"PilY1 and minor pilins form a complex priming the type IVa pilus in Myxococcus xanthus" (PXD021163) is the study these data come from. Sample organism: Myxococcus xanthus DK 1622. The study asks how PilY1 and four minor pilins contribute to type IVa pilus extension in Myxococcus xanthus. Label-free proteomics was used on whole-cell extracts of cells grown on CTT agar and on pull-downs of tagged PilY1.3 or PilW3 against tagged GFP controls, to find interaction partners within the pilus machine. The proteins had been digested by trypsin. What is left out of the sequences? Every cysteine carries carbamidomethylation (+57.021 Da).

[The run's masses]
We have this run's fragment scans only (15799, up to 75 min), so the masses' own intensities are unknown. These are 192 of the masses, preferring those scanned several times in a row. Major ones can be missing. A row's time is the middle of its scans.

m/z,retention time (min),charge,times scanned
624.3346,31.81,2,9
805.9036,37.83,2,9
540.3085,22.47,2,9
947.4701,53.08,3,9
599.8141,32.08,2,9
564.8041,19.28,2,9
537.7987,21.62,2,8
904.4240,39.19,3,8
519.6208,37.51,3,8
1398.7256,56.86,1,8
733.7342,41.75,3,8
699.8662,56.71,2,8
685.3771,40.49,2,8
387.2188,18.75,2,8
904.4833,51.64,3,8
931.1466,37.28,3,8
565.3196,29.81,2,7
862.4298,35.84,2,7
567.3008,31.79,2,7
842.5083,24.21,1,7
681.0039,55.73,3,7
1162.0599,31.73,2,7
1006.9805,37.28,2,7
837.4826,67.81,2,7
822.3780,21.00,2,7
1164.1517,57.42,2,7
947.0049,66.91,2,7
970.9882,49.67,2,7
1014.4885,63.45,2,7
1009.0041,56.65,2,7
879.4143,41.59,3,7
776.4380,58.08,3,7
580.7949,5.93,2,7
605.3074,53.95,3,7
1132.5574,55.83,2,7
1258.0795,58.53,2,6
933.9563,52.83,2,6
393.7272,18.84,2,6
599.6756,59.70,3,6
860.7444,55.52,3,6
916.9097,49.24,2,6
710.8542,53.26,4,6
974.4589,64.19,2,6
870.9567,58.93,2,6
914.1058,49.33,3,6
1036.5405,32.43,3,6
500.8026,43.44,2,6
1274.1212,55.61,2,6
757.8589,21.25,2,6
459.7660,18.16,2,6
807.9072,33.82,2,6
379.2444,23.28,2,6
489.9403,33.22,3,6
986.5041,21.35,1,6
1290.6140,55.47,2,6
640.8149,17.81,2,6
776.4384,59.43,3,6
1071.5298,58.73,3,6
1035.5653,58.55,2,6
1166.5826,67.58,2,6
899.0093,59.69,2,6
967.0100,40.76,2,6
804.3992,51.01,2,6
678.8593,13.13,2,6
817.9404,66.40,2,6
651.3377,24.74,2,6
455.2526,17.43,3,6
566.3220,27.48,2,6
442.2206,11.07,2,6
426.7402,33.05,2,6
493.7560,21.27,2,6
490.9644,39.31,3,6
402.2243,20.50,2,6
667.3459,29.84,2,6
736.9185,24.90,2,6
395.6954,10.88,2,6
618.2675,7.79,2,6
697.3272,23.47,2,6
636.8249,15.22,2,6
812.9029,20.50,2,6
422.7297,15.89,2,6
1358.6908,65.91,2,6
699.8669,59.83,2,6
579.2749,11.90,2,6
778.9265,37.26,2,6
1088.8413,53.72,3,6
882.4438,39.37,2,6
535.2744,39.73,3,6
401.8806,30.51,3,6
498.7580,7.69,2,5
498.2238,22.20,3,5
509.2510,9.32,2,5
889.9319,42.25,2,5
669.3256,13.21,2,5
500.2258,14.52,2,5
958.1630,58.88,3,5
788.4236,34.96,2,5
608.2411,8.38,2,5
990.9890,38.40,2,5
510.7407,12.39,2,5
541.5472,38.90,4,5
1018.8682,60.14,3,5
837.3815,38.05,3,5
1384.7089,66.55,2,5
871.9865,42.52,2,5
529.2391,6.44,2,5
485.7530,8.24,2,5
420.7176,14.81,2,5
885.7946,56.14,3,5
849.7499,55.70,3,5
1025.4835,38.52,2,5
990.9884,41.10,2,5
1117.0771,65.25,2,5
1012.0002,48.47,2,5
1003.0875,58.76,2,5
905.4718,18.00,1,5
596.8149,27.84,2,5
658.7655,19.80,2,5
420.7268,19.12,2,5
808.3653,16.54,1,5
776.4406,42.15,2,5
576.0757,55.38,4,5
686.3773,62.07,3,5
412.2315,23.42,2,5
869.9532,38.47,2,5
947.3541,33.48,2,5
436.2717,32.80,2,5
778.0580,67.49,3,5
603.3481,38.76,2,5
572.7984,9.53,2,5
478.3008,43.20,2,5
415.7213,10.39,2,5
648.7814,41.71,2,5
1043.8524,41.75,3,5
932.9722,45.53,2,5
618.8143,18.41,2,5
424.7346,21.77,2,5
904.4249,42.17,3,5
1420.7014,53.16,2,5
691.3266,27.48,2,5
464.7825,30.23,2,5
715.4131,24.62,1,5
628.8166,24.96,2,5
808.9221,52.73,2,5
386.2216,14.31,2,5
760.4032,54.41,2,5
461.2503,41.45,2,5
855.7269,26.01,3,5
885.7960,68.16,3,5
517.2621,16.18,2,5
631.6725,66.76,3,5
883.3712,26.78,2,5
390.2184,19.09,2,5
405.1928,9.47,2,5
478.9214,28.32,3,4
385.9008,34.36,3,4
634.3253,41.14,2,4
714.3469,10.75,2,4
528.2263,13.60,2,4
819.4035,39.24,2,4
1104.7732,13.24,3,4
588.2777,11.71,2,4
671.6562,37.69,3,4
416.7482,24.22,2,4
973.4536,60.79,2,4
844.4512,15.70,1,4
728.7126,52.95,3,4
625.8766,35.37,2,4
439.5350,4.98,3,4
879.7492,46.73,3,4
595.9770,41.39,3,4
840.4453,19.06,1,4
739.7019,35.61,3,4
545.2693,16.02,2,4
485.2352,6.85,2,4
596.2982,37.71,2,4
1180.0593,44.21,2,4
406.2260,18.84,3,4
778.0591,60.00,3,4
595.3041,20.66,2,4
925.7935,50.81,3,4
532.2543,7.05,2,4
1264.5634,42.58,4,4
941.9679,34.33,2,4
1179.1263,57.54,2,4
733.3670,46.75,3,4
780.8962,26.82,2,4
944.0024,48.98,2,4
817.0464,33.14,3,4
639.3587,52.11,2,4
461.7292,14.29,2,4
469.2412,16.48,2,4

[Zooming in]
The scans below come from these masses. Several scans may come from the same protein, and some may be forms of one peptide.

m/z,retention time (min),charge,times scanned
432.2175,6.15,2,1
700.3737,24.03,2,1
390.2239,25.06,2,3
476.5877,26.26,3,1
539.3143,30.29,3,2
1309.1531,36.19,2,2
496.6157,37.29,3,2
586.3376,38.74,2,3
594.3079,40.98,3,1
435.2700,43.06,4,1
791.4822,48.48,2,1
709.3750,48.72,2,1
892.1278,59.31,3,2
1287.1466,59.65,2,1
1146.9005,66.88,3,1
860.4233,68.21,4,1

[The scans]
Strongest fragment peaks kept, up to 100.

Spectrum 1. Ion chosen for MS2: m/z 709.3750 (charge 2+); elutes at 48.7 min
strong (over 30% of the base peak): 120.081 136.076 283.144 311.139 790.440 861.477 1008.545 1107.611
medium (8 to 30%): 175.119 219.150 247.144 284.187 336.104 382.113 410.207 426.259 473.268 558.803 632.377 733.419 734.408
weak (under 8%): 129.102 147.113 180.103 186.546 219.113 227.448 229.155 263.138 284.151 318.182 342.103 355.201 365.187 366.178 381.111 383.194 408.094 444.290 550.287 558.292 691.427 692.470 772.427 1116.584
Candidate peptides: {"FYVFAGTSTGVLR": "confident"}
Peak annotations: a2 at 283.14 | b2 at 311.14 | y10 at 1008.55 | y8 at 790.44 | y9 at 861.48 | imm(F) at 120.08 | imm(Y) at 136.08 | y11 at 1107.61 | b3 at 410.21 | y1 at 175.12 | y7 at 733.42 | int(VF-28) at 219.15 | y6 at 632.38 | int(VF) at 247.14 | int(FA) at 219.11 | int(YV) at 263.14 | y4 at 444.29 | y8-18 at 772.43 | int(VFA) at 318.18

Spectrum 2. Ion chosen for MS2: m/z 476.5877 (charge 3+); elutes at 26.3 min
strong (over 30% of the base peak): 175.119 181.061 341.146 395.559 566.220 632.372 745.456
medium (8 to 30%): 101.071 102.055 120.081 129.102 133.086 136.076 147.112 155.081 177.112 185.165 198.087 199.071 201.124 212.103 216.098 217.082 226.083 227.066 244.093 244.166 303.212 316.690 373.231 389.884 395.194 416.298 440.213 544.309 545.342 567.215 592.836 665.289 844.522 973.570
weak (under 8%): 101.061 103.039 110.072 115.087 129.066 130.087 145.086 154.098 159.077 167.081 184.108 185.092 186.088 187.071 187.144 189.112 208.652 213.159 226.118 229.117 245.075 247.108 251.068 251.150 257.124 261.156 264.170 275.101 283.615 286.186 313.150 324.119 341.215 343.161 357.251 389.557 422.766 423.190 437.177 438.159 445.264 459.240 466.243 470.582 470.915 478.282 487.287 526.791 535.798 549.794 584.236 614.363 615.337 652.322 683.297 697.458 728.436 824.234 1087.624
Candidate peptides: {"QDPNEVISEIKR": "confident"}
Peak annotations: y5 at 632.37 | y6 at 745.46 | b3 at 341.15 | y1 at 175.12 | b5-18 at 566.22 | y10^3+ at 395.56 | int(PN) at 212.10 | y5^2+ at 316.69 | y10^2+ at 592.84 | b2 at 244.09 | int(PNEV) at 440.21 | y3 at 416.30 | a1 at 101.07 | int(SE-18) at 199.07 | a2 at 216.10 | b2-17 at 227.07 | y6^2+ at 373.23 | y7 at 844.52 | b6-18 at 665.29 | imm(E) at 102.06 | b2-18 at 226.08 | y4 at 545.34 | y2 at 303.21 | y8 at 973.57 | y9^2+ at 544.31 | int(IS) at 201.12 | int(SE) at 217.08 | int(VI-28) at 185.17 | int(PN-28) at 184.11 | b5 at 584.24 | y7^2+ at 422.77 | b6 at 683.30 | y8^2+ at 487.29 | y8-18^2+ at 478.28 | b4-18 at 437.18 | y9-17^2+ at 535.80 | int(NEV) at 343.16 | b3-17 at 324.12 | y3^2+ at 208.65 | y5-18 at 614.36 | y6-17 at 728.44 | b4-17 at 438.16 | parent-17^3+ at 470.92 | a3 at 313.15 | int(EV) at 229.12 | parent-18^3+ at 470.58 | int(VI) at 213.16 | y2-17 at 286.19 | y4-18^2+ at 264.17

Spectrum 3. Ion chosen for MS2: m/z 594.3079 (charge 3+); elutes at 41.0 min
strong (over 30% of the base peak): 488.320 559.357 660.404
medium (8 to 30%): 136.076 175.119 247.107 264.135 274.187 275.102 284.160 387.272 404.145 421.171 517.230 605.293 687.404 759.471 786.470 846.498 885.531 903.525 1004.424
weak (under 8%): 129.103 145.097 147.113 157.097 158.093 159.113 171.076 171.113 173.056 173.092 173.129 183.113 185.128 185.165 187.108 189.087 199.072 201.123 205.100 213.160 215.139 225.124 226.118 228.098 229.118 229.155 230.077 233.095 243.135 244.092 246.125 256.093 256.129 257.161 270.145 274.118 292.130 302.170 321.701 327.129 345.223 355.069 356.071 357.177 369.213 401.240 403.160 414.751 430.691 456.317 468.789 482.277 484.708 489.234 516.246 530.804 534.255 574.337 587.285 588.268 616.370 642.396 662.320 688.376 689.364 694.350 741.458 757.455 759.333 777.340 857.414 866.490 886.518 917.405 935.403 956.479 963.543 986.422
Candidate peptides: {"QYELAGDTGSVTATLVR": "confident"}
Peak annotations: y6 at 660.40 | y5 at 559.36 | y4 at 488.32 | y1 at 175.12 | b3-17 at 404.15 | y7 at 759.47 | y9 at 903.53 | b4-17 at 517.23 | y2 at 274.19 | y8 at 846.50 | b2-17 at 275.10 | b5 at 605.29 | b10-18 at 1004.42 | b3 at 421.17 | imm(Y) at 136.08 | y3 at 387.27 | a2 at 264.14 | int(SV-28) at 159.11 | b7-18 at 759.33 | b5-17 at 588.27 | b4-18 at 516.25 | b5-18 at 587.29 | int(TA-28) at 145.10 | b7 at 777.34 | b3-18 at 403.16 | y6-18 at 642.40 | b2 at 292.13 | int(EL-18) at 225.12 | int(TA) at 173.09 | b4 at 534.26 | int(VT) at 201.12 | y2-17 at 257.16 | int(EL) at 243.14 | int(TL) at 215.14 | y6-18^2+ at 321.70 | int(LV-28) at 185.17 | int(LV) at 213.16 | y8-18^2+ at 414.75 | int(SV) at 187.11 | b2-18 at 274.12 | b9-18 at 917.41 | int(LAGD) at 357.18 | int(GD) at 173.06 | b6 at 662.32 | int(VT-28) at 173.13 | int(LA) at 185.13 | y7-18 at 741.46 | int(AGD) at 244.09 | int(VT-18) at 183.11 | y1-17 at 158.09 | b9 at 935.40
Likely interfering peptide: STIVVAGIGIEK (2+, m/z 593.86): y1 at 147.11 | b2 at 189.09 | b3 at 302.17 | b4 at 401.24 | y6 at 616.37 | y7 at 687.40 | y8 at 786.47

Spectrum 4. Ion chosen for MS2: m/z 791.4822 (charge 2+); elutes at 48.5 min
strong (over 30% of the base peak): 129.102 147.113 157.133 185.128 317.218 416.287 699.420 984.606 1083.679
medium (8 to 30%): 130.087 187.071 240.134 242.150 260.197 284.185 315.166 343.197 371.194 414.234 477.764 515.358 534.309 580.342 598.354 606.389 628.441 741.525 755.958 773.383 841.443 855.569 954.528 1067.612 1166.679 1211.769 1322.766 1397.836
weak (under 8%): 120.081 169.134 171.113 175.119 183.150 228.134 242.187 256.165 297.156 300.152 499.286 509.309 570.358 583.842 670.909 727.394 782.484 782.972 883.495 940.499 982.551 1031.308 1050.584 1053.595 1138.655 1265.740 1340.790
Candidate peptides: {"AIGEKVENLLVVGIK": "confident"}
Peak annotations: y1-18 at 129.10 | a2 at 157.13 | y9 at 984.61 | y3 at 317.22 | y10 at 1083.68 | y4 at 416.29 | y1 at 147.11 | b2 at 185.13 | y13^2+ at 699.42 | b3 at 242.15 | y11 at 1211.77 | y11^2+ at 606.39 | b10 at 1067.61 | b6 at 598.35 | b9 at 954.53 | y1-17 at 130.09 | b4 at 371.19 | y13 at 1397.84 | y5 at 515.36 | y8 at 855.57 | int(GE) at 187.07 | b13 at 1322.77 | int(GEKV) at 414.23 | y2 at 260.20 | y6 at 628.44 | a4 at 343.20 | int(GEK) at 315.17 | b11 at 1166.68 | b9^2+ at 477.76 | b8 at 841.44 | y14^2+ at 755.96 | b10^2+ at 534.31 | b6-18 at 580.34 | y7 at 741.53 | b7 at 727.39 | parent-18^2+ at 782.48 | int(GEK-18) at 297.16 | y12^2+ at 670.91 | b11^2+ at 583.84 | parent-17^2+ at 782.97 | int(NL) at 228.13 | int(IG) at 171.11 | int(VVG) at 256.17 | b12 at 1265.74 | a6 at 570.36 | b5 at 499.29 | b10-17 at 1050.58 | y2-18 at 242.19

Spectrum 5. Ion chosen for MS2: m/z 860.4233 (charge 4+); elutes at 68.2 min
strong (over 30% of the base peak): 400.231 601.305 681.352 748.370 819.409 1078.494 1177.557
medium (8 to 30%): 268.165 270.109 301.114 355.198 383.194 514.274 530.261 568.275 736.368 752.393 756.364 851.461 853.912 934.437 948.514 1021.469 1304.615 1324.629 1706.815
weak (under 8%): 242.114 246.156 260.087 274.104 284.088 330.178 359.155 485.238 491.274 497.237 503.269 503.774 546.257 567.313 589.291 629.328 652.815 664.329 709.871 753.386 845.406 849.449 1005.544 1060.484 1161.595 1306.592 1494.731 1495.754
Candidate peptides: {"ANDPVALAVTASSLGTTYPDGLFVGSDAFSNPQR": "confident"}
Peak annotations: y10 at 1078.49 | y3 at 400.23 | y5 at 601.31 | y6 at 748.37 | y7 at 819.41 | b7 at 681.35 | y11 at 1177.56 | y12 at 1324.63 | y16^2+ at 853.91 | y8 at 934.44 | int(DPVA) at 383.19 | b3 at 301.11 | b8 at 752.39 | y4 at 514.27 | int(PDG) at 270.11 | y9 at 1021.47 | y16 at 1706.82 | b9 at 851.46 | b6 at 568.28 | int(PVA) at 268.17 | int(PDGLF) at 530.26 | b5 at 497.24 | y10-18 at 1060.48 | b7-17 at 664.33 | y16-17^2+ at 845.41 | y14 at 1494.73 | int(SDA) at 274.10 | b11-18 at 1005.54 | int(PDGLFV) at 629.33 | b3-17 at 284.09 | int(VGSD) at 359.16 | int(GSD) at 260.09

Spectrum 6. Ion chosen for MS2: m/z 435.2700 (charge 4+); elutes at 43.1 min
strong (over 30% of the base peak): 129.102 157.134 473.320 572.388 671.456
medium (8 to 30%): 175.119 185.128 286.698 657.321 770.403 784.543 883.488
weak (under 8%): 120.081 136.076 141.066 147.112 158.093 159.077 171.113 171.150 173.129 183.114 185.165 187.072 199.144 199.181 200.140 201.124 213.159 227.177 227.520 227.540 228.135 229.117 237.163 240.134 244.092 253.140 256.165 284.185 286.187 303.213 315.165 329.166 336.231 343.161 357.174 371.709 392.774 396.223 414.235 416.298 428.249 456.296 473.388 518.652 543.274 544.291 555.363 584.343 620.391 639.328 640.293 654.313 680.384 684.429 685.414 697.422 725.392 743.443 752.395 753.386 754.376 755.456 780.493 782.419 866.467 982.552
Against scan 4, the neutral mass is about 156.10 Da heavier. The peaks in common include scan 4's b2. Shifted by that mass: that scan's y1 to 303.21 (y2 here), y2 to 416.30 (y3 here), y3 to 473.32 (y4 here), y4 to 572.39 (y5 here), y5 to 671.46 (y6 here).
Candidate peptides: {"AIGEKVENLLVVGIKR": "confident"}
Peak annotations: a2 at 157.13 | y5 at 572.39 | y6 at 671.46 | y4 at 473.32 | y1 at 175.12 | y5^2+ at 286.70 | b2 at 185.13 | y7 at 784.54 | y6^2+ at 336.23 | y4^2+ at 237.16 | y3 at 416.30 | int(LV-28) at 185.17 | int(GEKV) at 414.24 | int(GE-28) at 159.08 | int(VV-28) at 171.15 | int(IGEK) at 428.25 | y14^3+ at 518.65 | y2 at 303.21 | y5-17 at 555.36 | int(VEN) at 343.16 | y3-17^2+ at 200.14 | int(LV) at 213.16 | int(LL-28) at 199.18 | y11^2+ at 620.39 | int(GE) at 187.07 | y4-17 at 456.30 | y7^2+ at 392.77 | int(VE-28) at 201.12 | int(ENL) at 357.17 | int(VVG) at 256.17 | int(EN) at 244.09 | int(GEK) at 315.17 | y2-17 at 286.19 | int(NL) at 228.14 | int(VV) at 199.14 | y1-17 at 158.09 | int(VE) at 229.12 | int(IG) at 171.11 | int(LL) at 227.18

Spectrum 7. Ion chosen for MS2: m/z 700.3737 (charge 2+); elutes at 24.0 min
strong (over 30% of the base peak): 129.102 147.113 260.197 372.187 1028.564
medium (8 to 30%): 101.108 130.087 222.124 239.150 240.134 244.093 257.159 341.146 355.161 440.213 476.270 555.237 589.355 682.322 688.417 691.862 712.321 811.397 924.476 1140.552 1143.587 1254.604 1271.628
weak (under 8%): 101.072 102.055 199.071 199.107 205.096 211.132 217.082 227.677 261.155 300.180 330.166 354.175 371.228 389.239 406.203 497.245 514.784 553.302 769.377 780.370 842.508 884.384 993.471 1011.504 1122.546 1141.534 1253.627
Candidate peptides: {"KQDPNEVISEIK": "confident"}
Peak annotations: y1-18 at 129.10 | y9 at 1028.56 | b3 at 372.19 | y1 at 147.11 | y2 at 260.20 | y10 at 1143.59 | y4 at 476.27 | b10 at 1140.55 | b2-17 at 240.13 | b2-18 at 239.15 | a1 at 101.11 | y1-17 at 130.09 | parent-17^2+ at 691.86 | int(PNEV) at 440.21 | b7 at 811.40 | b2 at 257.16 | y11-17 at 1254.60 | y5 at 589.36 | b3-17 at 355.16 | b6 at 712.32 | int(QDP) at 341.15 | int(QD) at 244.09 | y11 at 1271.63 | b8 at 924.48 | y6 at 688.42 | b9 at 1011.50 | imm(E) at 102.06 | imm(Q) at 101.07 | b3-18 at 354.18 | int(ISE) at 330.17 | b11 at 1253.63 | int(SE) at 217.08 | b7^2+ at 406.20 | b9-18^2+ at 497.25 | y9^2+ at 514.78 | y3 at 389.24 | b10-18 at 1122.55 | y3-18 at 371.23 | int(SE-18) at 199.07

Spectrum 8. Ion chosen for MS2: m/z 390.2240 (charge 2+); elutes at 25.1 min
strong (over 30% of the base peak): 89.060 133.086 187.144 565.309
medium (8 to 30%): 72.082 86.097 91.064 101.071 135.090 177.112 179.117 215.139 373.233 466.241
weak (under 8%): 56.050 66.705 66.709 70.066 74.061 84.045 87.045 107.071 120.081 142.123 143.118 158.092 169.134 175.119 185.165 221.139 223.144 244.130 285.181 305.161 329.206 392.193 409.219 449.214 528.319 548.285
Candidate peptides: {"TLVGSFR": "confident"}
Peak annotations: a2 at 187.14 | y5 at 565.31 | b2 at 215.14 | y4 at 466.24 | imm(L/I) at 86.10 | imm(V) at 72.08 | y1 at 175.12 | a1 at 74.06 | y2-17 at 305.16 | imm(F) at 120.08 | y1-17 at 158.09 | y5-17 at 548.29 | y3 at 409.22 | y4-17 at 449.21 | y3-17 at 392.19 | int(VGS) at 244.13

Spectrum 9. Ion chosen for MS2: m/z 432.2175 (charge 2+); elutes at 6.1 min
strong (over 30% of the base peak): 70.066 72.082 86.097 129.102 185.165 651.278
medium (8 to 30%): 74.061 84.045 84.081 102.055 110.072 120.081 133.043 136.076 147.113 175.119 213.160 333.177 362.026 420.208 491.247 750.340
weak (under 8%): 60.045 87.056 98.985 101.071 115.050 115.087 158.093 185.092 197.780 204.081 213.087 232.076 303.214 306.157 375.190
Candidate peptides: {"LVCASGEK": "confident"}
Peak annotations: imm(L/I) at 86.10 | a2 at 185.17 | y6 at 651.28 | imm(V) at 72.08 | y1-18 at 129.10 | imm(K-17) at 84.08 | imm(E-18) at 84.05 | y7 at 750.34 | y4 at 420.21 | y5 at 491.25 | b2 at 213.16 | imm(E) at 102.06 | y1 at 147.11 | y3 at 333.18 | imm(C(cam)) at 133.04 | int(CA) at 232.08 | int(CA-28) at 204.08 | imm(S) at 60.05

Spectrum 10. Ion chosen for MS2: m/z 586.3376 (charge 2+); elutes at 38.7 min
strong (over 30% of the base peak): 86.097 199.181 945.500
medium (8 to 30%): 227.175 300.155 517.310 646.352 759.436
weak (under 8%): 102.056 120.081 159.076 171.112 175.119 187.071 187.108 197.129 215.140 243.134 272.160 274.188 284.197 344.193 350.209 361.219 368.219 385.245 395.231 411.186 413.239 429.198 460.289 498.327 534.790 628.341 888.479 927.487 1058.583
Candidate peptides: {"LLGEIEGVSVR": "confident"}
Peak annotations: imm(L/I) at 86.10 | y9 at 945.50 | a2 at 199.18 | y6 at 646.35 | y5 at 517.31 | y7 at 759.44 | b2 at 227.18 | int(LGE) at 300.16 | y1 at 175.12 | y10 at 1058.58 | b3 at 284.20 | b4 at 413.24 | y3 at 361.22 | int(GE) at 187.07 | a4 at 385.25 | y8 at 888.48 | int(EI) at 243.13 | int(LG) at 171.11 | y9-18 at 927.49 | int(EI-28) at 215.14 | imm(E) at 102.06 | y4 at 460.29 | int(GE-28) at 159.08 | y6-18 at 628.34 | y3-17 at 344.19 | y2 at 274.19 | int(GEIE) at 429.20 | b4-18 at 395.23 | int(VS) at 187.11

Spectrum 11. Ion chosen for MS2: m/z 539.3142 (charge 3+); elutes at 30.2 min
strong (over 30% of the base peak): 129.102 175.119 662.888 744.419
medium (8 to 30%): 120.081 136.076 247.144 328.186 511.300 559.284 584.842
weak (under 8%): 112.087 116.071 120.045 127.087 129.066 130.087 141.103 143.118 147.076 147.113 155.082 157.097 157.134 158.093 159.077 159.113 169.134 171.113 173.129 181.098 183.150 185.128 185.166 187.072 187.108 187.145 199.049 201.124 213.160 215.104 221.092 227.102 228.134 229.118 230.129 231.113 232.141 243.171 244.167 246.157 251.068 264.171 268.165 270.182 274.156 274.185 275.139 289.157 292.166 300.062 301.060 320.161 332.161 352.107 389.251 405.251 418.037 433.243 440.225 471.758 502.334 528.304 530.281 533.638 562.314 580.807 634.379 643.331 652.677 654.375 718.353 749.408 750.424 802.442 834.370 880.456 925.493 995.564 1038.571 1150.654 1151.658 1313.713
Candidate peptides: {"KYGVILNLRPTADR": "confident"}
Peak annotations: y13^2+ at 744.42 | y12^2+ at 662.89 | int(GV-28) at 129.10 | y1 at 175.12 | imm(Y) at 136.08 | y10^2+ at 584.84 | y5 at 559.28 | int(YGV) at 320.16 | y9-17 at 1038.57 | y11^2+ at 634.38 | y9^2+ at 528.30 | y10-17 at 1151.66 | y10-18 at 1150.65 | y8-17 at 925.49 | b2 at 292.17 | int(GVI) at 270.18 | int(YG) at 221.09 | b2-18 at 274.16 | imm(R-17) at 112.09 | parent-17^3+ at 533.64 | int(VI-28) at 185.17 | b2-17 at 275.14 | y3^2+ at 181.10 | int(AD-28) at 159.08 | int(VI) at 213.16 | int(LN) at 228.13 | y8^2+ at 471.76 | a2 at 264.17 | y12-17^2+ at 654.38 | int(YGVI) at 433.24 | y1-17 at 158.09 | int(GV) at 157.10 | int(AD) at 187.07 | b3-17 at 332.16

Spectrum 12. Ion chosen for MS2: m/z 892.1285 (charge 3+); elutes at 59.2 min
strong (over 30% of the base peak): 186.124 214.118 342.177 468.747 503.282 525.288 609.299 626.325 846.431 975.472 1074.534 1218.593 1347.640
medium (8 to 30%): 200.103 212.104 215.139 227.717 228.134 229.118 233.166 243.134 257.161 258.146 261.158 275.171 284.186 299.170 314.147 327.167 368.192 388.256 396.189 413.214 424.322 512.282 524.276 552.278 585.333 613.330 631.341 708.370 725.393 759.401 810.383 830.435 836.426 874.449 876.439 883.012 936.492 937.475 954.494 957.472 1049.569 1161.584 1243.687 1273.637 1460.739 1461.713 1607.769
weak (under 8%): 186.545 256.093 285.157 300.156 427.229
Candidate peptides: {"NVQANVVGATIFLEGSVESQQDLQK": "confident"}
Peak annotations: y8 at 975.47 | y7 at 846.43 | y11 at 1218.59 | a2 at 186.12 | b6 at 626.33 | b3 at 342.18 | b2 at 214.12 | y12 at 1347.64 | y4 at 503.28 | y9 at 1074.53 | b6-17 at 609.30 | b7 at 725.39 | b10-18 at 936.49 | y2 at 275.17 | y5 at 631.34 | int(QA) at 200.10 | y3 at 388.26 | y8-18 at 957.47 | b4 at 413.21 | int(IF) at 261.16 | y10 at 1161.58 | y2-17 at 258.15 | y6 at 759.40 | b9-17 at 836.43 | int(IF-28) at 233.17 | int(LE) at 243.13 | b10 at 954.49 | y2-18 at 257.16 | b7-17 at 708.37 | int(TI) at 215.14 | int(QAN) at 314.15 | b11-18 at 1049.57 | b4-17 at 396.19 | int(VQA) at 299.17 | int(VQ) at 228.13 | int(VE) at 229.12 | b10-17 at 937.48 | y5-18 at 613.33 | int(LEG) at 300.16 | int(ANV) at 285.16

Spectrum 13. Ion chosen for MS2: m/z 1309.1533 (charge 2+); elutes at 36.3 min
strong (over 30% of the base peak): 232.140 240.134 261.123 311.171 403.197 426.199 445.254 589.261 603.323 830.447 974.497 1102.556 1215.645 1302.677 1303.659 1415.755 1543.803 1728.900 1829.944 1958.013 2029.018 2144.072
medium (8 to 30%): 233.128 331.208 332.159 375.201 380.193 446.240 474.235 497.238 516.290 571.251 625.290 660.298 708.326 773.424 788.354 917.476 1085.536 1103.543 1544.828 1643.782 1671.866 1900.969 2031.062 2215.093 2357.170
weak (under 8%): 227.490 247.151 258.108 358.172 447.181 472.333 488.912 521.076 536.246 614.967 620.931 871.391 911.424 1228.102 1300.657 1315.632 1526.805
Candidate peptides: {"YPAAADAGATGQQLSIQGSGGLSANVGR": "confident"}
Peak annotations: y11 at 974.50 | y14 at 1302.68 | y12 at 1102.56 | y21 at 1958.01 | y18 at 1728.90 | y19 at 1829.94 | y15 at 1415.76 | b6 at 589.26 | int(PAAAD) at 426.20 | y6 at 603.32 | y13 at 1215.65 | y2 at 232.14 | y22 at 2029.02 | int(PAA) at 240.13 | y9 at 830.45 | int(PAAA) at 311.17 | b2 at 261.12 | y16 at 1543.80 | y4 at 445.25 | y23 at 2144.07 | b4 at 403.20 | y5 at 516.29 | b3 at 332.16 | a5 at 446.24 | y24 at 2215.09 | a2 at 233.13 | a4 at 375.20 | y10 at 917.48 | y17 at 1671.87 | y3 at 331.21 | b5 at 474.24 | y8 at 773.42 | y12-17 at 1085.54 | b6-18 at 571.25 | y20 at 1900.97 | b7 at 660.30 | b17 at 1643.78 | b9 at 788.35 | y26 at 2357.17 | int(PAAADA) at 497.24 | parent-17^2+ at 1300.66 | y16-17 at 1526.81 | b10-18 at 871.39 | b14 at 1315.63 | int(ATGQ) at 358.17 | int(AAD) at 258.11

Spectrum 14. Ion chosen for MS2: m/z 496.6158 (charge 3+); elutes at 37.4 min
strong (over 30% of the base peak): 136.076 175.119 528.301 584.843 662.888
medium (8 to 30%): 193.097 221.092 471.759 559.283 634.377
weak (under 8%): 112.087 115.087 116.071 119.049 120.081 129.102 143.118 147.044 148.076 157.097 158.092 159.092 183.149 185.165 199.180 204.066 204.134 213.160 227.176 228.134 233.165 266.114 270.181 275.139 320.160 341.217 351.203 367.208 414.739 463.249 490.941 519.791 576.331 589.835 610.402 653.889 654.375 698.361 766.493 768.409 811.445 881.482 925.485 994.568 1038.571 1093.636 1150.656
Compared with scan 11, this peptide measures about 128.10 Da lighter. Recurring here: that scan's y1, y5, y8^2+, y9^2+, y10^2+, y11^2+ and y12^2+.
Candidate peptides: {"YGVILNLRPTADR": "confident"}
Peak annotations: imm(Y) at 136.08 | y12^2+ at 662.89 | y10^2+ at 584.84 | y9^2+ at 528.30 | y1 at 175.12 | b2 at 221.09 | y11^2+ at 634.38 | y5 at 559.28 | a2 at 193.10 | y8^2+ at 471.76 | b3 at 320.16 | int(VI-28) at 185.17 | y8-17 at 925.49 | int(GV-28) at 129.10 | int(GVI) at 270.18 | int(IL-28) at 199.18 | y9-17 at 1038.57 | int(LN) at 228.13 | imm(R-17) at 112.09 | y6-17 at 698.36 | y7^2+ at 414.74 | int(VI) at 213.16 | y12-17^2+ at 654.38 | y7-17 at 811.45 | int(IL) at 227.18 | y1-17 at 158.09 | y10-17^2+ at 576.33 | int(GV) at 157.10 | y8-17^2+ at 463.25 | int(ILN) at 341.22 | parent-17^3+ at 490.94 | y9-17^2+ at 519.79 | y12-18^2+ at 653.89

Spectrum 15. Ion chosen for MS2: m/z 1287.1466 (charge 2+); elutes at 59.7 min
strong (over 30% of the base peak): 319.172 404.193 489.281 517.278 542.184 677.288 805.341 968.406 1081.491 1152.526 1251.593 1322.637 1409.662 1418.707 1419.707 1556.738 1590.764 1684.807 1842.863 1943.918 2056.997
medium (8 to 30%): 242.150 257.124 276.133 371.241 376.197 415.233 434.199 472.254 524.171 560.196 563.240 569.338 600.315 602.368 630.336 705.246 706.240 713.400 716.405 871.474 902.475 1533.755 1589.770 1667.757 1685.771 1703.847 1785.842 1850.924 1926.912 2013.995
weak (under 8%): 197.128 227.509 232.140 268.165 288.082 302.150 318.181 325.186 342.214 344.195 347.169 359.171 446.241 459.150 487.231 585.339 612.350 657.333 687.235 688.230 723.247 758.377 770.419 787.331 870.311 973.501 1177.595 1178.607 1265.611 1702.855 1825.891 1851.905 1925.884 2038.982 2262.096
Candidate peptides: {"IGAAGFLTGTQFSAVALYQNEDSGR": "probable"}
Peak annotations: y18 at 1943.92 | y10 at 1152.53 | y17 at 1842.86 | y8 at 968.41 | y3 at 319.17 | y14 at 1556.74 | y13 at 1409.66 | b6 at 517.28 | y9 at 1081.49 | y11 at 1251.59 | y12 at 1322.64 | y7 at 805.34 | y6 at 677.29 | y19 at 2057.00 | y15 at 1684.81 | a6 at 489.28 | y4 at 434.20 | y16 at 1785.84 | b3 at 242.15 | y15-17 at 1667.76 | b10-18 at 871.47 | int(QF) at 276.13 | b8-18 at 713.40 | int(GAAG) at 257.12 | y5 at 563.24 | y18-18 at 1925.88 | int(GFL) at 318.18 | y19-18 at 2038.98 | y3-17 at 302.15 | y7-18 at 787.33 | int(AAGF) at 347.17 | y2 at 232.14 | b9-18 at 770.42 | b7-18 at 612.35

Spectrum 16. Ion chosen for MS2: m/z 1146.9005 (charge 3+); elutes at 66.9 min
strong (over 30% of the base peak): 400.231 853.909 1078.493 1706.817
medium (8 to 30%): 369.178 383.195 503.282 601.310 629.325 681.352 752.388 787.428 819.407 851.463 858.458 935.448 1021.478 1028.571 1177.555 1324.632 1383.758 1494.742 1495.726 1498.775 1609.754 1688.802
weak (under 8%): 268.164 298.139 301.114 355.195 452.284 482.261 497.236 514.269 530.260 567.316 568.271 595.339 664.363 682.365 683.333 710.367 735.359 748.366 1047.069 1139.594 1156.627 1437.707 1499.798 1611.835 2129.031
The same neutral mass as scan 5, at another charge. Recurring here: that scan's y7, y9, y10, y11, y12, y14, y16 and y16^2+.
Candidate peptides: {"ANDPVALAVTASSLGTTYPDGLFVGSDAFSNPQR": "confident"}
Peak annotations: y16 at 1706.82 | y16^2+ at 853.91 | y10 at 1078.49 | y3 at 400.23 | y14 at 1494.74 | y12 at 1324.63 | b7 at 681.35 | y7 at 819.41 | y11 at 1177.56 | y15 at 1609.75 | y5 at 601.31 | b8 at 752.39 | y17^2+ at 935.45 | int(PDGLFV) at 629.33 | y16-18 at 1688.80 | int(DPVA) at 383.20 | b9 at 851.46 | y9 at 1021.48 | y6 at 748.37 | b8-17 at 735.36 | int(PDGLF) at 530.26 | b3 at 301.11 | b6 at 568.27 | y13-18^2+ at 710.37 | y13 at 1437.71 | int(PVA) at 268.16 | int(PVALA) at 452.28 | y4 at 514.27 | b5 at 497.24 | y20 at 2129.03

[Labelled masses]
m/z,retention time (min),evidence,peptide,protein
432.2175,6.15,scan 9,LVCASGEK,"Protein transporter, outer bacterial membrane secretin (Secretin) family (Q1D7R4)"
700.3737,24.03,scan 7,KQDPNEVISEIK,"Protein transporter, outer bacterial membrane secretin (Secretin) family (Q1D7R4)"
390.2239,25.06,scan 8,TLVGSFR,Phytase (Q1D1J7)
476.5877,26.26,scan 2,QDPNEVISEIKR,"Protein transporter, outer bacterial membrane secretin (Secretin) family (Q1D7R4)"
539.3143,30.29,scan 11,KYGVILNLRPTADR,"Protein transporter, outer bacterial membrane secretin (Secretin) family (Q1D7R4)"
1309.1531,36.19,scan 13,YPAAADAGATGQQLSIQGSGGLSANVGR,Phytase (Q1D1J7)
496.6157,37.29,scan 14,YGVILNLRPTADR,"Protein transporter, outer bacterial membrane secretin (Secretin) family (Q1D7R4)"
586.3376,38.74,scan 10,LLGEIEGVSVR,"Protein transporter, outer bacterial membrane secretin (Secretin) family (Q1D7R4)"
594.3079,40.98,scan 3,QYELAGDTGSVTATLVR,Phytase (Q1D1J7)
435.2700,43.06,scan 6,AIGEKVENLLVVGIKR,"Protein transporter, outer bacterial membrane secretin (Secretin) family (Q1D7R4)"
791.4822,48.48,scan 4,AIGEKVENLLVVGIK,"Protein transporter, outer bacterial membrane secretin (Secretin) family (Q1D7R4)"
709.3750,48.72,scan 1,FYVFAGTSTGVLR,Phytase (Q1D1J7)
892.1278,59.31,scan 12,NVQANVVGATIFLEGSVESQQDLQK,"Protein transporter, outer bacterial membrane secretin (Secretin) family (Q1D7R4)"
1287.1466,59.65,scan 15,IGAAGFLTGTQFSAVALYQNEDSGR,Phytase (Q1D1J7)
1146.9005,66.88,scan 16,ANDPVALAVTASSLGTTYPDGLFVGSDAFSNPQR,Phytase (Q1D1J7)
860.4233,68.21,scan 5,ANDPVALAVTASSLGTTYPDGLFVGSDAFSNPQR,Phytase (Q1D1J7)

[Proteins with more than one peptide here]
- Scans 1, 3, 5, 8, 13, 15 and 16: 6 peptides of Phytase (MXAN_5326, Q1D1J7). These scans cover residues 133-187, 219-246, 278-284 and 295-328 of its 416 residues.
- Scans 2, 4, 6, 7, 9, 10, 11, 12 and 14: 9 peptides of Protein transporter, outer bacterial membrane secretin (Secretin) family (MXAN_3106, Q1D7R4). These scans cover residues 97-120, 180-204, 211-226, 306-313 and 338-351 of its 482 residues.